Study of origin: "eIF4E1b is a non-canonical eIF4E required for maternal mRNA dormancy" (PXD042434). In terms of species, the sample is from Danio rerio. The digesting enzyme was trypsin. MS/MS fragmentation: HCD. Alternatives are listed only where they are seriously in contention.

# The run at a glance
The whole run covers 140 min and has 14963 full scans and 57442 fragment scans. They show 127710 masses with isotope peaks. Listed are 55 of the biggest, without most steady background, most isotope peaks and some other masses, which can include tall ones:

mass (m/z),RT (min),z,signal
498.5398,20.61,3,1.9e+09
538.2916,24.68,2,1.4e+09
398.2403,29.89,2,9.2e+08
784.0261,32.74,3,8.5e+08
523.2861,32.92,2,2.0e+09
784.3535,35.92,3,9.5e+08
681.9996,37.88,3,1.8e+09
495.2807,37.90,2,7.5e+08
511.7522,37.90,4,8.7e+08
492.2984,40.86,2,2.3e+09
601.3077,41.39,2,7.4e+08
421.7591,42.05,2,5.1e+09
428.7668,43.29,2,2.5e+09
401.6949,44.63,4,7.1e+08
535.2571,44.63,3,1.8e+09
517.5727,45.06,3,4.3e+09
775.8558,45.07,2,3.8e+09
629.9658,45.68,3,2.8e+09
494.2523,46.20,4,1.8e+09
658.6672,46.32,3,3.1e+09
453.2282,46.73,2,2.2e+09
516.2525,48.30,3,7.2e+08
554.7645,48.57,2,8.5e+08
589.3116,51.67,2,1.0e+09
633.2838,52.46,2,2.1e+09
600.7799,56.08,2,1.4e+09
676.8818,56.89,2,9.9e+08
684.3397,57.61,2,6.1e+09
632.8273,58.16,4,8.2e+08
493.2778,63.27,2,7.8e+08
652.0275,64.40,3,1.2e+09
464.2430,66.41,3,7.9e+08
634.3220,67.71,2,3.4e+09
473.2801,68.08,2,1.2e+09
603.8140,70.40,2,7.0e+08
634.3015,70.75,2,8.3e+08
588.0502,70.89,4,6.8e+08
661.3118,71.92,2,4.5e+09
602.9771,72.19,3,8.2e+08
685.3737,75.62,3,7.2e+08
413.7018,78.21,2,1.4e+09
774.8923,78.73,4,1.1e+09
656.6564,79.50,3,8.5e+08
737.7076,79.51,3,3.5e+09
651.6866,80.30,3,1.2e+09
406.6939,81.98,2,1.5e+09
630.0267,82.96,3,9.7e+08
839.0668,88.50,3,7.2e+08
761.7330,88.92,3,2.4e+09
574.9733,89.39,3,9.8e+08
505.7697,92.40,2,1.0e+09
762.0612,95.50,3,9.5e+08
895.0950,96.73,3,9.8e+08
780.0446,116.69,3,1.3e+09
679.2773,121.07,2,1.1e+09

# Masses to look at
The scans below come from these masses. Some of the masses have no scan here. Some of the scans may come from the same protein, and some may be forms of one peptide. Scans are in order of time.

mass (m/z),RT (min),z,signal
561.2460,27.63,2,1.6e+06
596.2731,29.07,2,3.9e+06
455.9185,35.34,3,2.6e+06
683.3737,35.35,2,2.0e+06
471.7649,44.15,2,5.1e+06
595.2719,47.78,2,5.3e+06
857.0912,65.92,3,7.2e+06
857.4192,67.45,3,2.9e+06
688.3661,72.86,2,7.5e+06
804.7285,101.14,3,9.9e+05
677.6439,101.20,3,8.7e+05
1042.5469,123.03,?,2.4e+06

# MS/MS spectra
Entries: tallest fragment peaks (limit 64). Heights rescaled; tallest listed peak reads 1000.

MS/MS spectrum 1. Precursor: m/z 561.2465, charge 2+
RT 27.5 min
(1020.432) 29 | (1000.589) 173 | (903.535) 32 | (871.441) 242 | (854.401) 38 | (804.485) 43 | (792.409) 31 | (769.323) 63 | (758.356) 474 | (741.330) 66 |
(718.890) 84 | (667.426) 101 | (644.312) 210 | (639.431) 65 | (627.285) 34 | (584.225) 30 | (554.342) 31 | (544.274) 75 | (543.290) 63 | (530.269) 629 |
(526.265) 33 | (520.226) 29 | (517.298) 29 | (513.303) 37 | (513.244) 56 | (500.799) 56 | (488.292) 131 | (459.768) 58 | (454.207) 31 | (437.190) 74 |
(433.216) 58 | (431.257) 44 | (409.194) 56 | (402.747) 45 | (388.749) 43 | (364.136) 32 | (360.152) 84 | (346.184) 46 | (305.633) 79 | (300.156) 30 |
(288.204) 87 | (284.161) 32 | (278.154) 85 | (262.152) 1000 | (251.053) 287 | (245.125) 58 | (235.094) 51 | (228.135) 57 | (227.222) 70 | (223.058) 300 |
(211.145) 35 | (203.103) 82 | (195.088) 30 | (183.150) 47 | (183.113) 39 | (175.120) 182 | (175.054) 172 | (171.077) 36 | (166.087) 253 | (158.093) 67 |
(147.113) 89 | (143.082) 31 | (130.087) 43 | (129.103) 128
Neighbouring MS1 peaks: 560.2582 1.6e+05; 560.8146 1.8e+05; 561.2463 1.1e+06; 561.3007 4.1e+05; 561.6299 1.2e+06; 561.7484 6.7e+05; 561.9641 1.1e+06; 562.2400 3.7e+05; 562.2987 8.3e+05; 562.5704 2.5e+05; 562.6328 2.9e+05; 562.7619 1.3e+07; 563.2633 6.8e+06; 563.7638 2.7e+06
Fragment matches: 175.120 y_1; 346.184 y_3; 433.216 y_4; 530.269 y_5; 644.312 y_6; 758.356 y_7; 871.441 y_8; 1020.432 y_9; 251.053 b_2; 364.136 b_3; 158.093 y_1-NH3; 513.244 y_5-NH3; 627.285 y_6-NH3; 741.330 y_7-NH3; 223.058 a_2; 228.135 IN internal
Interpretation: TC[+45.9877]INNPSGNR
Probability: 0.90
Also possible: n/a

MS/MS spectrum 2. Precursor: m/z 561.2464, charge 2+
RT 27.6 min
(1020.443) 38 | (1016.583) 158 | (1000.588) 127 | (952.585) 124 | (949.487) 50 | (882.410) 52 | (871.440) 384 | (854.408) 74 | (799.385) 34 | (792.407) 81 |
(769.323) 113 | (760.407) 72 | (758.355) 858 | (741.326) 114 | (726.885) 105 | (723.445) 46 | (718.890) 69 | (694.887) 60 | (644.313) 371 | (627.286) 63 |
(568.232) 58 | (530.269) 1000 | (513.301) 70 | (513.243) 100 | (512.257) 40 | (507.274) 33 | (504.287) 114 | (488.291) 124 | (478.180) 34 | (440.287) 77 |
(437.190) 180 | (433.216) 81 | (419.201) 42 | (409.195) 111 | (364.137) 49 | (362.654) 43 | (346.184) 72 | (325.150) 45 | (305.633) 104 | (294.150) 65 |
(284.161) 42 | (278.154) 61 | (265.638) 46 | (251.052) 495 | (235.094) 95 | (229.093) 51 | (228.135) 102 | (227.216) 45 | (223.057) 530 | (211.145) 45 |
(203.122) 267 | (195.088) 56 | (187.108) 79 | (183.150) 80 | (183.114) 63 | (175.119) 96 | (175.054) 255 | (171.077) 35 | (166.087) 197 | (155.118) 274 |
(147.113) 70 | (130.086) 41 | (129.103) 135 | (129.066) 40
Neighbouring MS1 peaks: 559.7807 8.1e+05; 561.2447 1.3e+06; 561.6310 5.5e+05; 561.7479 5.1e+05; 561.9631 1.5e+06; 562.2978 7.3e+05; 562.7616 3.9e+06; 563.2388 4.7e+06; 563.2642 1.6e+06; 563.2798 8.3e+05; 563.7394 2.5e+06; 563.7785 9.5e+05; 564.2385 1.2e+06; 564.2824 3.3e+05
Same precursor as scan 1 and at about the same time. The peaks in common include that scan's y_1, y_3, y_4, y_5, y_6, y_7, y_8 and y_9.
Fragment matches: 175.119 y_1; 346.184 y_3; 433.216 y_4; 530.269 y_5; 265.638 y_5++; 644.313 y_6; 758.355 y_7; 871.440 y_8; 1020.443 y_9; 251.052 b_2; 364.137 b_3; 478.180 b_4; 512.257 y_5-H2O; 513.243 y_5-NH3; 627.286 y_6-NH3; 741.326 y_7-NH3; 854.408 y_8-NH3; 223.057 a_2; 228.135 IN internal; 229.093 NN internal
Interpretation: TC[+45.9877]INNPSGNR
Probability: 0.90
Also possible: n/a

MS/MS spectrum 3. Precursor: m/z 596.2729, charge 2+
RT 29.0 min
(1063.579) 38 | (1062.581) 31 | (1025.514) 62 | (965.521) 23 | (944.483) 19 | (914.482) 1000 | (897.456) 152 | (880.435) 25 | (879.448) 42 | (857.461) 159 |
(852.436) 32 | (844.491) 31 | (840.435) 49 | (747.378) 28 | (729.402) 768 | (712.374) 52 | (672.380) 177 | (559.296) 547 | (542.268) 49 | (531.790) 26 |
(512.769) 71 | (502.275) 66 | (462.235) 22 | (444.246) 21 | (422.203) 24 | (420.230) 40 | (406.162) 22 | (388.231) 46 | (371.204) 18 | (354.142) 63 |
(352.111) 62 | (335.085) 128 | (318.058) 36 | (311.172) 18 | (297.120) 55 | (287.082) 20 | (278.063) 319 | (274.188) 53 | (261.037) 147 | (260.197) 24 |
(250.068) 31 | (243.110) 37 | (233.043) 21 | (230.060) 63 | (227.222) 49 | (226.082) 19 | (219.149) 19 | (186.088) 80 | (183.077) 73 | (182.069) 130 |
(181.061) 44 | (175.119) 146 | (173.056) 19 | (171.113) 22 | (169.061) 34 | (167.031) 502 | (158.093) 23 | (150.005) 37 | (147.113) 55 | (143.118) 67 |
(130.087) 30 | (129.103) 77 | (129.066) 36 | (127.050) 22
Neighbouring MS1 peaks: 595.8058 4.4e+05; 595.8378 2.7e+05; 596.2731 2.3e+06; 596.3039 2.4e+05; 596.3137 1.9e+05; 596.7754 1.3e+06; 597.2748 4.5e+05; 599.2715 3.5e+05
Fragment matches: 175.119 y_1; 274.188 y_2; 388.231 y_3; 502.275 y_4; 559.296 y_5; 672.380 y_6; 729.402 y_7; 857.461 y_8; 914.482 y_9; 278.063 b_2; 335.085 b_3; 158.093 y_1-NH3; 371.204 y_3-NH3; 542.268 y_5-NH3; 712.374 y_7-NH3; 840.435 y_8-NH3; 897.456 y_9-NH3; 1025.514 y_10-NH3; 261.037 b_2-NH3; 318.058 b_3-NH3; 250.068 a_2; 143.118 GL-CO internal; 171.113 GL internal; 186.088 QG internal; 243.110 GQG internal
Interpretation: C[+45.9877]QGQGLGNNVR
Probability: 0.90
Also possible: n/a

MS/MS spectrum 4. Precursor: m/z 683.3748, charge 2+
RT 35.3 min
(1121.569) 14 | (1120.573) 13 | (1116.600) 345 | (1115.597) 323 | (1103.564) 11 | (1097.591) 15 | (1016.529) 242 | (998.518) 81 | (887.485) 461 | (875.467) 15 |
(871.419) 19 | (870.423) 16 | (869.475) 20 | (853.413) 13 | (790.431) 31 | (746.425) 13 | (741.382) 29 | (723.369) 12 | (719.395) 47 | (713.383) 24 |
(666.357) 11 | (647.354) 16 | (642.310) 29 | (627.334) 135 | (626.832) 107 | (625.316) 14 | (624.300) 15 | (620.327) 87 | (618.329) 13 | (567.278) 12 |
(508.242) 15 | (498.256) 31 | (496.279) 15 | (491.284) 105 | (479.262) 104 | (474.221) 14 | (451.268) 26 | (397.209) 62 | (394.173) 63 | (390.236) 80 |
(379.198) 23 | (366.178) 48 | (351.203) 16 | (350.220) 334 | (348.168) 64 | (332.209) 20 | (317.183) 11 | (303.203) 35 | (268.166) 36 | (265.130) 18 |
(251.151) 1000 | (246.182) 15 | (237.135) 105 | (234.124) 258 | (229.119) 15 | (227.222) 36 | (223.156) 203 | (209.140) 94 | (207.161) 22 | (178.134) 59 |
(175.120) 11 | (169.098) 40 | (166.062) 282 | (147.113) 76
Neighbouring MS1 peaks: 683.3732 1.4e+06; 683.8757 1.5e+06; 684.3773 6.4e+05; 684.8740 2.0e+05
Fragment matches: 147.113 y_1; 246.182 y_2; 303.203 y_3; 390.236 y_4; 491.284 y_5; 620.327 y_6; 719.395 y_7; 790.431 y_8; 887.485 y_9; 1016.529 y_10; 1115.597 y_11; 626.832 y_12++; 251.151 b_2; 350.220 b_3; 479.262 b_4; 647.354 b_6; 746.425 b_7; 875.467 b_8; 1120.573 b_11; 869.475 y_9-H2O; 998.518 y_10-H2O; 1097.591 y_11-H2O; 332.209 b_3-H2O; 223.156 a_2; 451.268 a_4; 169.098 PA internal; 209.140 HV-CO internal; 229.119 VE internal; 237.135 HV internal; 268.166 PAV internal; 348.168 HVE-H2O internal; 366.178 HVE internal; 397.209 VEPA internal; 498.256 PAVET internal; 627.334 y_12++ 13C; 1116.600 y_11 13C; 1121.569 b_11 13C
Interpretation: LHVEPAVETSGVK
Probability: 0.99
Also possible: n/a

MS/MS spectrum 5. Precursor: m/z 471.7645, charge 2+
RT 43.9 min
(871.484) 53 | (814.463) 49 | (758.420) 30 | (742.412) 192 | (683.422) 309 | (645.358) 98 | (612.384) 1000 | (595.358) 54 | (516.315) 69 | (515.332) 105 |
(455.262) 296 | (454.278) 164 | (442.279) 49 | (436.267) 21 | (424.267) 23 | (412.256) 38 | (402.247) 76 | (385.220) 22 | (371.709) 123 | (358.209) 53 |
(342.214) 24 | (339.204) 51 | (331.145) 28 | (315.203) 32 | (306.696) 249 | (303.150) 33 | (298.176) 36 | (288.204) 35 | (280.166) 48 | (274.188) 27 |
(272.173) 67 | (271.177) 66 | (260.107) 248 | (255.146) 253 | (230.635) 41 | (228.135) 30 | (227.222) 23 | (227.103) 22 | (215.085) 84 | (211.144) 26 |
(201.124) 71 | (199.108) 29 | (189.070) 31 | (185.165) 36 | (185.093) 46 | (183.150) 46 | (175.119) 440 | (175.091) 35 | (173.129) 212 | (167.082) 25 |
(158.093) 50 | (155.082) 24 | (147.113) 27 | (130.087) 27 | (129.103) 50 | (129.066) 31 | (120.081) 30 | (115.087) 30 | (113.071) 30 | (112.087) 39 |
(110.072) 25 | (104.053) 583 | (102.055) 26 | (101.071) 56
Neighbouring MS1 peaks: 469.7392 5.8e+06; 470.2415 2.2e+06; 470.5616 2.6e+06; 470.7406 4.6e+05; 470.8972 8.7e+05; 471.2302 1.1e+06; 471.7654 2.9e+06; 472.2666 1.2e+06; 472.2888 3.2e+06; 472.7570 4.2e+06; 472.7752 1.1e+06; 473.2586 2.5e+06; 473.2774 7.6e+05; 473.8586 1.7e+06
Fragment matches: 175.119 y_1; 274.188 y_2; 402.247 y_3; 515.332 y_4; 612.384 y_5; 306.696 y_5++; 683.422 y_6; 342.214 y_6++; 814.463 y_7; 871.484 y_8; 129.066 b_2; 260.107 b_3; 331.145 b_4; 158.093 y_1-NH3; 385.220 y_3-NH3; 595.358 y_5-NH3; 101.071 a_2; 303.150 a_4; 183.150 PL-CO internal; 189.070 GM internal; 211.144 PL internal; 228.135 QV internal; 339.204 PLQ internal; 104.053 immonium M; 112.087 immonium R-NH3
Interpretation: AGMAPLQVR
Probability: 0.99
Also possible: n/a

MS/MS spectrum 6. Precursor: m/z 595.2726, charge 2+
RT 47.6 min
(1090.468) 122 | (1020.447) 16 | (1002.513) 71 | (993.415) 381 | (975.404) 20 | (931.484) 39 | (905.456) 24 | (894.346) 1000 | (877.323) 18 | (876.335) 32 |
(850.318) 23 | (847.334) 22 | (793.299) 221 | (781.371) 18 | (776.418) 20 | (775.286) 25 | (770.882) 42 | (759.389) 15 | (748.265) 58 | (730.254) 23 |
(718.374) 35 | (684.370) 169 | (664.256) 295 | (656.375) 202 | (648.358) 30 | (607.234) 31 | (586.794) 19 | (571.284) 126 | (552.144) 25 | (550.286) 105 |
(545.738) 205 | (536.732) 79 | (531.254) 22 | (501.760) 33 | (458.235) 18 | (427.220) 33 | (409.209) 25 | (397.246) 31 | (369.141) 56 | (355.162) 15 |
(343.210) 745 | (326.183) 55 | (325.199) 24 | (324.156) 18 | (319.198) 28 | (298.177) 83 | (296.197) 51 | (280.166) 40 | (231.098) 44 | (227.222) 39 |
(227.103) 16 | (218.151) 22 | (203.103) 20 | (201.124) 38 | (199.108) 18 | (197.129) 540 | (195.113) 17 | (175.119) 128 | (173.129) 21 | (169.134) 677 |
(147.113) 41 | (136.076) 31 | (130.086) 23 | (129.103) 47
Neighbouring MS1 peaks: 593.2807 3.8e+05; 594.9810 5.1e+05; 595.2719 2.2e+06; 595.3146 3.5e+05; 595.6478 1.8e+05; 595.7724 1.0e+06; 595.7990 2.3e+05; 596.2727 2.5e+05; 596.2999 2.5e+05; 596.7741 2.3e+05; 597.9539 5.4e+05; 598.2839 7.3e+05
Fragment matches: 175.119 y_1; 343.210 y_3; 458.235 y_4; 607.234 y_5; 664.256 y_6; 793.299 y_7; 894.346 y_8; 993.415 y_9; 1090.468 y_10; 545.738 y_10++; 197.129 b_2; 296.197 b_3; 397.246 b_4; 847.334 b_8; 325.199 y_3-H2O; 326.183 y_3-NH3; 775.286 y_7-H2O; 876.335 y_8-H2O; 877.323 y_8-NH3; 975.404 y_9-H2O; 536.732 y_10-H2O++; 169.134 a_2; 173.129 VT-CO internal; 201.124 VT internal; 203.103 TE-CO internal; 231.098 TE internal; 280.166 PVT-H2O internal; 298.177 PVT internal; 427.220 PVTE internal
Interpretation: VPVTEGC[+45.9877]DPAR
Probability: 0.90
Also possible: n/a

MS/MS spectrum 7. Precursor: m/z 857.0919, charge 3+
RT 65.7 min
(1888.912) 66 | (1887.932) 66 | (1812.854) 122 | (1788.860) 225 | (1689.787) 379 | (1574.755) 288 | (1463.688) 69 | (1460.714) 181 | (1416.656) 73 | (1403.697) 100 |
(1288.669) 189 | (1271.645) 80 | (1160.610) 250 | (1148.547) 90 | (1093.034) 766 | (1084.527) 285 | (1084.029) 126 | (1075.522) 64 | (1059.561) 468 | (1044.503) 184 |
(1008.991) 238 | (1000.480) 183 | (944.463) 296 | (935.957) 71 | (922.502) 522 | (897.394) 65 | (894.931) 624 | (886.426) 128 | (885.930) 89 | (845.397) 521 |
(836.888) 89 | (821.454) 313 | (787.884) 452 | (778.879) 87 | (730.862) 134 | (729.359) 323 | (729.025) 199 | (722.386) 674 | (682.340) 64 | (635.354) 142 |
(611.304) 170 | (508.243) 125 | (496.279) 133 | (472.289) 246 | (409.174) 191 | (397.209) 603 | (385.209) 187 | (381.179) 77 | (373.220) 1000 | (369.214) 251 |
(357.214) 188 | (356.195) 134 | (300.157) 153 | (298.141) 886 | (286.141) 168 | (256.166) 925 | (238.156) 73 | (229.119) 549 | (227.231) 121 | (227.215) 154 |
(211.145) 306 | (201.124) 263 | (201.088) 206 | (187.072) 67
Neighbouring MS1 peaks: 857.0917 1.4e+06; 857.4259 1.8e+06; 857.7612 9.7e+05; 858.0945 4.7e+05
Fragment matches: 373.220 y_3; 472.289 y_4; 635.354 y_5; 722.386 y_6; 821.454 y_7; 922.502 y_8; 1059.561 y_9; 1160.610 y_10; 1288.669 y_11; 1403.697 y_12; 1460.714 y_13; 730.862 y_13++; 1574.755 y_14; 787.884 y_14++; 1689.787 y_15; 845.397 y_15++; 1788.860 y_16; 894.931 y_16++; 1887.932 y_17; 944.463 y_17++; 1008.991 y_18++; 1044.503 y_19++; 1093.034 y_20++; 256.166 b_3; 385.209 b_4; 682.340 b_7; 356.195 y_3-NH3; 1271.645 y_11-NH3; 778.879 y_14-H2O++; 836.888 y_15-NH3++; 885.930 y_16-H2O++; 886.426 y_16-NH3++; 935.957 y_17-NH3++; 1000.480 y_18-NH3++; 1084.029 y_20-H2O++; 1084.527 y_20-NH3++; 238.156 b_3-H2O; 357.214 a_4; 201.088 AE internal; 201.124 TV internal; 229.119 VE internal; 298.141 EPA internal; 300.157 AEV internal; 397.209 VEPA internal; 496.279 PAEVV internal; 611.304 PAEVVD internal
Interpretation: GVVEPAEVVDNGDQTHTVSYVPTR
Probability: 0.99
Also possible: n/a

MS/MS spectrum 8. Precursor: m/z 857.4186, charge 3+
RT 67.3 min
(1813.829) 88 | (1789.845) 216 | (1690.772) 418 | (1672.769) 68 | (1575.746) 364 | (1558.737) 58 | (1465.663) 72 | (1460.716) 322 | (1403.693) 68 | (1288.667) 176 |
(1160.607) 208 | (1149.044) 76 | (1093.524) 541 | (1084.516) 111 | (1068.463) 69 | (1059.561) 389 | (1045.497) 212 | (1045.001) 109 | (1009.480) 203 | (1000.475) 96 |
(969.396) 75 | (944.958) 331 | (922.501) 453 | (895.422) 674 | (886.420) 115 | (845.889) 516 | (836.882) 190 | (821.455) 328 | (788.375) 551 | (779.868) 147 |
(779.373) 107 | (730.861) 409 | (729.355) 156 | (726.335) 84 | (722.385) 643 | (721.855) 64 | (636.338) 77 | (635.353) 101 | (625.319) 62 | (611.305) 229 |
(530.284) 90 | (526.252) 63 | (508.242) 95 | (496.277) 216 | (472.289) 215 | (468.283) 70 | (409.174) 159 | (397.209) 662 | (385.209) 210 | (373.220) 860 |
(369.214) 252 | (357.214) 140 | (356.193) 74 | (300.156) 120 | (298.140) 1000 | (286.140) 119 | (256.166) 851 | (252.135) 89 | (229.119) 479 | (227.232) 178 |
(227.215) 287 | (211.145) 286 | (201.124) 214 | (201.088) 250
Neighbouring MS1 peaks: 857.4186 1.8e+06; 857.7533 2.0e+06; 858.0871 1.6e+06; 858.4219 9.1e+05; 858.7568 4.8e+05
Compared with scan 7, this peptide measures about 0.98 Da heavier. Recurring here: scan 7's y_7, y_8, y_9, y_10, y_11, y_12, y_13 and y_13++. Shifted by that mass, divided by the ion's charge: scan 7's y_14 to 1575.746, y_14++ to 788.375, y_15 to 1690.772, y_15++ to 845.889, y_16 to 1789.845.
Fragment matches: 373.220 y_3; 472.289 y_4; 635.353 y_5; 722.385 y_6; 821.455 y_7; 922.501 y_8; 1059.561 y_9; 530.284 y_9++; 1160.607 y_10; 1288.667 y_11; 1403.693 y_12; 1460.716 y_13; 730.861 y_13++; 1575.746 y_14; 788.375 y_14++; 1690.772 y_15; 845.889 y_15++; 1789.845 y_16; 895.422 y_16++; 944.958 y_17++; 1009.480 y_18++; 1045.001 y_19++; 1093.524 y_20++; 256.166 b_3; 385.209 b_4; 356.193 y_3-NH3; 721.855 y_13-H2O++; 779.373 y_14-H2O++; 779.868 y_14-NH3++; 1672.769 y_15-H2O; 836.882 y_15-H2O++; 886.420 y_16-H2O++; 1000.475 y_18-H2O++; 1084.516 y_20-H2O++; 1149.044 y_21-H2O++; 357.214 a_4; 201.088 AE internal; 201.124 TV internal; 229.119 VE internal; 298.140 EPA internal; 300.156 AEV internal; 397.209 VEPA internal; 496.277 PAEVV internal; 611.305 PAEVVD internal; 1045.497 y_19++ 13C
Interpretation: GVVEPAEVVDN[+0.9840]GDQTHTVSYVPTR
Probability: 0.99
Also possible: n/a

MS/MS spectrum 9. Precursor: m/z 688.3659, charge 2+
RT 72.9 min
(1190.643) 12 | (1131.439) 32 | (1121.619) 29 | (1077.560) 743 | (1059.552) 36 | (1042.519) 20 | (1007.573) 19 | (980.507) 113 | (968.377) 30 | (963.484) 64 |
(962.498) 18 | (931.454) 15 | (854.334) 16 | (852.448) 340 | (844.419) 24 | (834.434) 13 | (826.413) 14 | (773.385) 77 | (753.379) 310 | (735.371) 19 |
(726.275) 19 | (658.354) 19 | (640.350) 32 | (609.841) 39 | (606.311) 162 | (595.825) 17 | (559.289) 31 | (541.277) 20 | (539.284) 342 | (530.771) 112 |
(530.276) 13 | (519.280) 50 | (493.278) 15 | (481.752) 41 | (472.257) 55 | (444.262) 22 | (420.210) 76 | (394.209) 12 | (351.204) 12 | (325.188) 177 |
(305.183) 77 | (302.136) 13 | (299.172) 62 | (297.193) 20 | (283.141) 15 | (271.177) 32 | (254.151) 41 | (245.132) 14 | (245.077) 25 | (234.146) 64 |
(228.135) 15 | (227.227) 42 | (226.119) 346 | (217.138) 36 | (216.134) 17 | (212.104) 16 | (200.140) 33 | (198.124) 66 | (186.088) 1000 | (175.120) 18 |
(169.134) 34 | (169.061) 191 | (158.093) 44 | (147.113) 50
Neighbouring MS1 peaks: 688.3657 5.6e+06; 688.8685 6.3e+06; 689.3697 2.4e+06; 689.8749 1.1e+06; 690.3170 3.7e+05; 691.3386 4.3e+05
Fragment matches: 147.113 y_1; 234.146 y_2; 305.183 y_3; 420.210 y_4; 519.280 y_5; 606.311 y_6; 753.379 y_7; 852.448 y_8; 980.507 y_9; 1077.560 y_10; 539.284 y_10++; 1190.643 y_11; 595.825 y_11++; 186.088 b_2; 299.172 b_3; 216.134 y_2-H2O; 735.371 y_7-H2O; 834.434 y_8-H2O; 962.498 y_9-H2O; 963.484 y_9-NH3; 481.752 y_9-H2O++; 1059.552 y_10-H2O; 530.276 y_10-H2O++; 530.771 y_10-NH3++; 169.061 b_2-NH3; 158.093 a_2; 271.177 a_3; 198.124 PQ-CO internal; 200.140 NI-CO internal; 226.119 PQ internal; 228.135 NI internal; 302.136 SVD internal; 325.188 NIP internal; 472.257 PQVF internal; 559.289 PQVFS internal; 658.354 PQVFSV internal
Interpretation: ANIPQVFSVDASK
Probability: 0.99
Also possible: n/a

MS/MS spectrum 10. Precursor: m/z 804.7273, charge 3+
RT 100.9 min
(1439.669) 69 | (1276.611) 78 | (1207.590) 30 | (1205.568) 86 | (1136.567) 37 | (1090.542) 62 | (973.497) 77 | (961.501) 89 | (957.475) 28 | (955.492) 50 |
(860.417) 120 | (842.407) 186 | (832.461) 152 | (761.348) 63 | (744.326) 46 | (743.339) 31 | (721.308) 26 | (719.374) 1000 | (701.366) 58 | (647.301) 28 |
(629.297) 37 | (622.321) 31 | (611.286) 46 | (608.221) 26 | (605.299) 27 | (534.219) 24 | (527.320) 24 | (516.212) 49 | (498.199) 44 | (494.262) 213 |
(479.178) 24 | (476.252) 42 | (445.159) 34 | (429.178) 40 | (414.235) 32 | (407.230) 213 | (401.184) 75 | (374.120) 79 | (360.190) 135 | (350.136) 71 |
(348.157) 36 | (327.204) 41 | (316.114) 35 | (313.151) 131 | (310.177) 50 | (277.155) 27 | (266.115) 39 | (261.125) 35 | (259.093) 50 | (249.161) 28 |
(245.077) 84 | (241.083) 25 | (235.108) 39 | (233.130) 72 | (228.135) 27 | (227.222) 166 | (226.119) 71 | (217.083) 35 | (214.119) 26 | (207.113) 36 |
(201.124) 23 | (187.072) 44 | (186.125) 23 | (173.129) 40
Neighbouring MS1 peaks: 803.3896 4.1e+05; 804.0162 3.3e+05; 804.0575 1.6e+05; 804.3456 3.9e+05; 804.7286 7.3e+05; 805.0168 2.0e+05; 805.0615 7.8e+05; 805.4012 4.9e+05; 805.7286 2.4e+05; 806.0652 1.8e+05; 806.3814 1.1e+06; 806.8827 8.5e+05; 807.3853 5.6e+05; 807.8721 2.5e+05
Fragment matches: 310.177 y_2; 407.230 y_3; 494.262 y_4; 622.321 y_5; 719.374 y_6; 360.190 y_6++; 832.461 y_7; 961.501 y_8; 1090.542 y_9; 1205.568 y_10; 1276.611 y_11; 1439.669 y_12; 187.072 b_2; 534.219 b_5; 647.301 b_6; 761.348 b_7; 860.417 b_8; 973.497 b_9; 1136.567 b_10; 1207.590 b_11; 476.252 y_4-H2O; 605.299 y_5-NH3; 701.366 y_6-H2O; 266.115 b_3-H2O; 429.178 b_4-H2O; 516.212 b_5-H2O; 629.297 b_6-H2O; 743.339 b_7-H2O; 744.326 b_7-NH3; 842.407 b_8-H2O; 955.492 b_9-H2O; 173.129 SI-CO internal; 186.125 NV-CO internal; 201.124 SI internal; 207.113 YA-CO internal; 214.119 NV internal; 217.083 DE-CO internal; 226.119 PQ internal; 228.135 IN internal; 233.130 PY-CO internal; 235.108 YA internal; 241.083 EE-H2O internal; 245.077 DE internal; 249.161 LY-CO internal; 259.093 EE internal; 261.125 PY internal; 277.155 LY internal; 313.151 PQS internal; 316.114 ADE internal; 327.204 INV internal; 348.157 PYS internal; 350.136 YAD internal; 374.120 DEE internal; 414.235 SINV internal; 445.159 ADEE internal; 479.178 YADE internal
Interpretation: EGPYSINVLYADEEIPQSPYK
Probability: 0.99
Also possible: n/a

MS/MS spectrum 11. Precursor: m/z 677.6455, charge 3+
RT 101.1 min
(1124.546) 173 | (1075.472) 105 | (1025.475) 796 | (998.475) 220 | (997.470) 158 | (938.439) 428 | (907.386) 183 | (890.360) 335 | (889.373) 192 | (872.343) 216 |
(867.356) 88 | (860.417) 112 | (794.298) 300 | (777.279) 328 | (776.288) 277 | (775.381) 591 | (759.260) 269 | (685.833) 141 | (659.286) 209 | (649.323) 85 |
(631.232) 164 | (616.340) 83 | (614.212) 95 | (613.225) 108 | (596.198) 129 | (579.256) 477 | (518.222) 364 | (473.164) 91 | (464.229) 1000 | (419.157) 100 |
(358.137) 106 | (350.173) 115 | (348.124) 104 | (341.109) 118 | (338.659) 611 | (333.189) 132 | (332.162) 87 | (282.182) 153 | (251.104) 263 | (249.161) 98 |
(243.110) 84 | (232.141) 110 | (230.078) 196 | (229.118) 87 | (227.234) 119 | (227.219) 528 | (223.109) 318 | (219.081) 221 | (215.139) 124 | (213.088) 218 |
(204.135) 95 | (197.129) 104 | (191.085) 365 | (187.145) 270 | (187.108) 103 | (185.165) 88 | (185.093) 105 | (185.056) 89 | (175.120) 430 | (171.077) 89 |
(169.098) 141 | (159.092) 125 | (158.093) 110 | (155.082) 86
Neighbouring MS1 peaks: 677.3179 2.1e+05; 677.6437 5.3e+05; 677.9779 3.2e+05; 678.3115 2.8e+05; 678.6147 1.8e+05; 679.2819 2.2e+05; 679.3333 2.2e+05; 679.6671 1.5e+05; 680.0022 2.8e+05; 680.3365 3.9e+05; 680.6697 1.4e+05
Fragment matches: 175.120 y_1; 232.141 y_2; 333.189 y_3; 464.229 y_4; 579.256 y_5; 338.659 y_6++; 775.381 y_7; 938.439 y_8; 1025.475 y_9; 1124.546 y_10; 230.078 b_2; 358.137 b_3; 473.164 b_4; 631.232 b_6; 794.298 b_7; 907.386 b_8; 158.093 y_1-NH3; 659.286 y_6-NH3; 341.109 b_3-NH3; 613.225 b_6-H2O; 614.212 b_6-NH3; 776.288 b_7-H2O; 777.279 b_7-NH3; 889.373 b_8-H2O; 890.360 b_8-NH3; 1075.472 b_10-H2O; 169.098 VS-H2O internal; 185.093 PD-CO internal; 187.108 VS internal; 197.129 VP internal; 213.088 PD internal; 223.109 SY-CO internal; 243.110 NQ internal; 251.104 SY internal; 332.162 VSY-H2O internal; 348.124 DMT internal; 350.173 VSY internal
Interpretation: DNQDGTYLVSYVPDMTGR
Probability: 0.99
Also possible: n/a

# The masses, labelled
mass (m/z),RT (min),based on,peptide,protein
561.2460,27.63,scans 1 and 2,TC[+45.9877]INNPSGNR,flna
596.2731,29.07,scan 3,C[+45.9877]QGQGLGNNVR,flna
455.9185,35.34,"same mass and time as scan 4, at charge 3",LHVEPAVETSGVK,flna
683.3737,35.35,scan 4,LHVEPAVETSGVK,flna
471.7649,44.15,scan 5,AGMAPLQVR,flna
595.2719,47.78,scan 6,VPVTEGC[+45.9877]DPAR,flna
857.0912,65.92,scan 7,GVVEPAEVVDNGDQTHTVSYVPTR,flna
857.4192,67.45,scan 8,GVVEPAEVVDN[+0.9840]GDQTHTVSYVPTR,flna
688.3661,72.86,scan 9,ANIPQVFSVDASK,flna
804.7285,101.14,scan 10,EGPYSINVLYADEEIPQSPYK,flna
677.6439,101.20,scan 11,DNQDGTYLVSYVPDMTGR,flna
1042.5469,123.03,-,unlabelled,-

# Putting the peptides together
- Scans 1, 2, 3, 4, 5, 6, 7, 8, 9, 10 and 11: 9 peptides of Filamin-A isoform X1 (flna, A0A8M3AYA1). These scans cover residues 1158-1170, 1206-1215, 1258-1268, 1364-1396, 1402-1446 and 1508-1525 of its 2552 residues.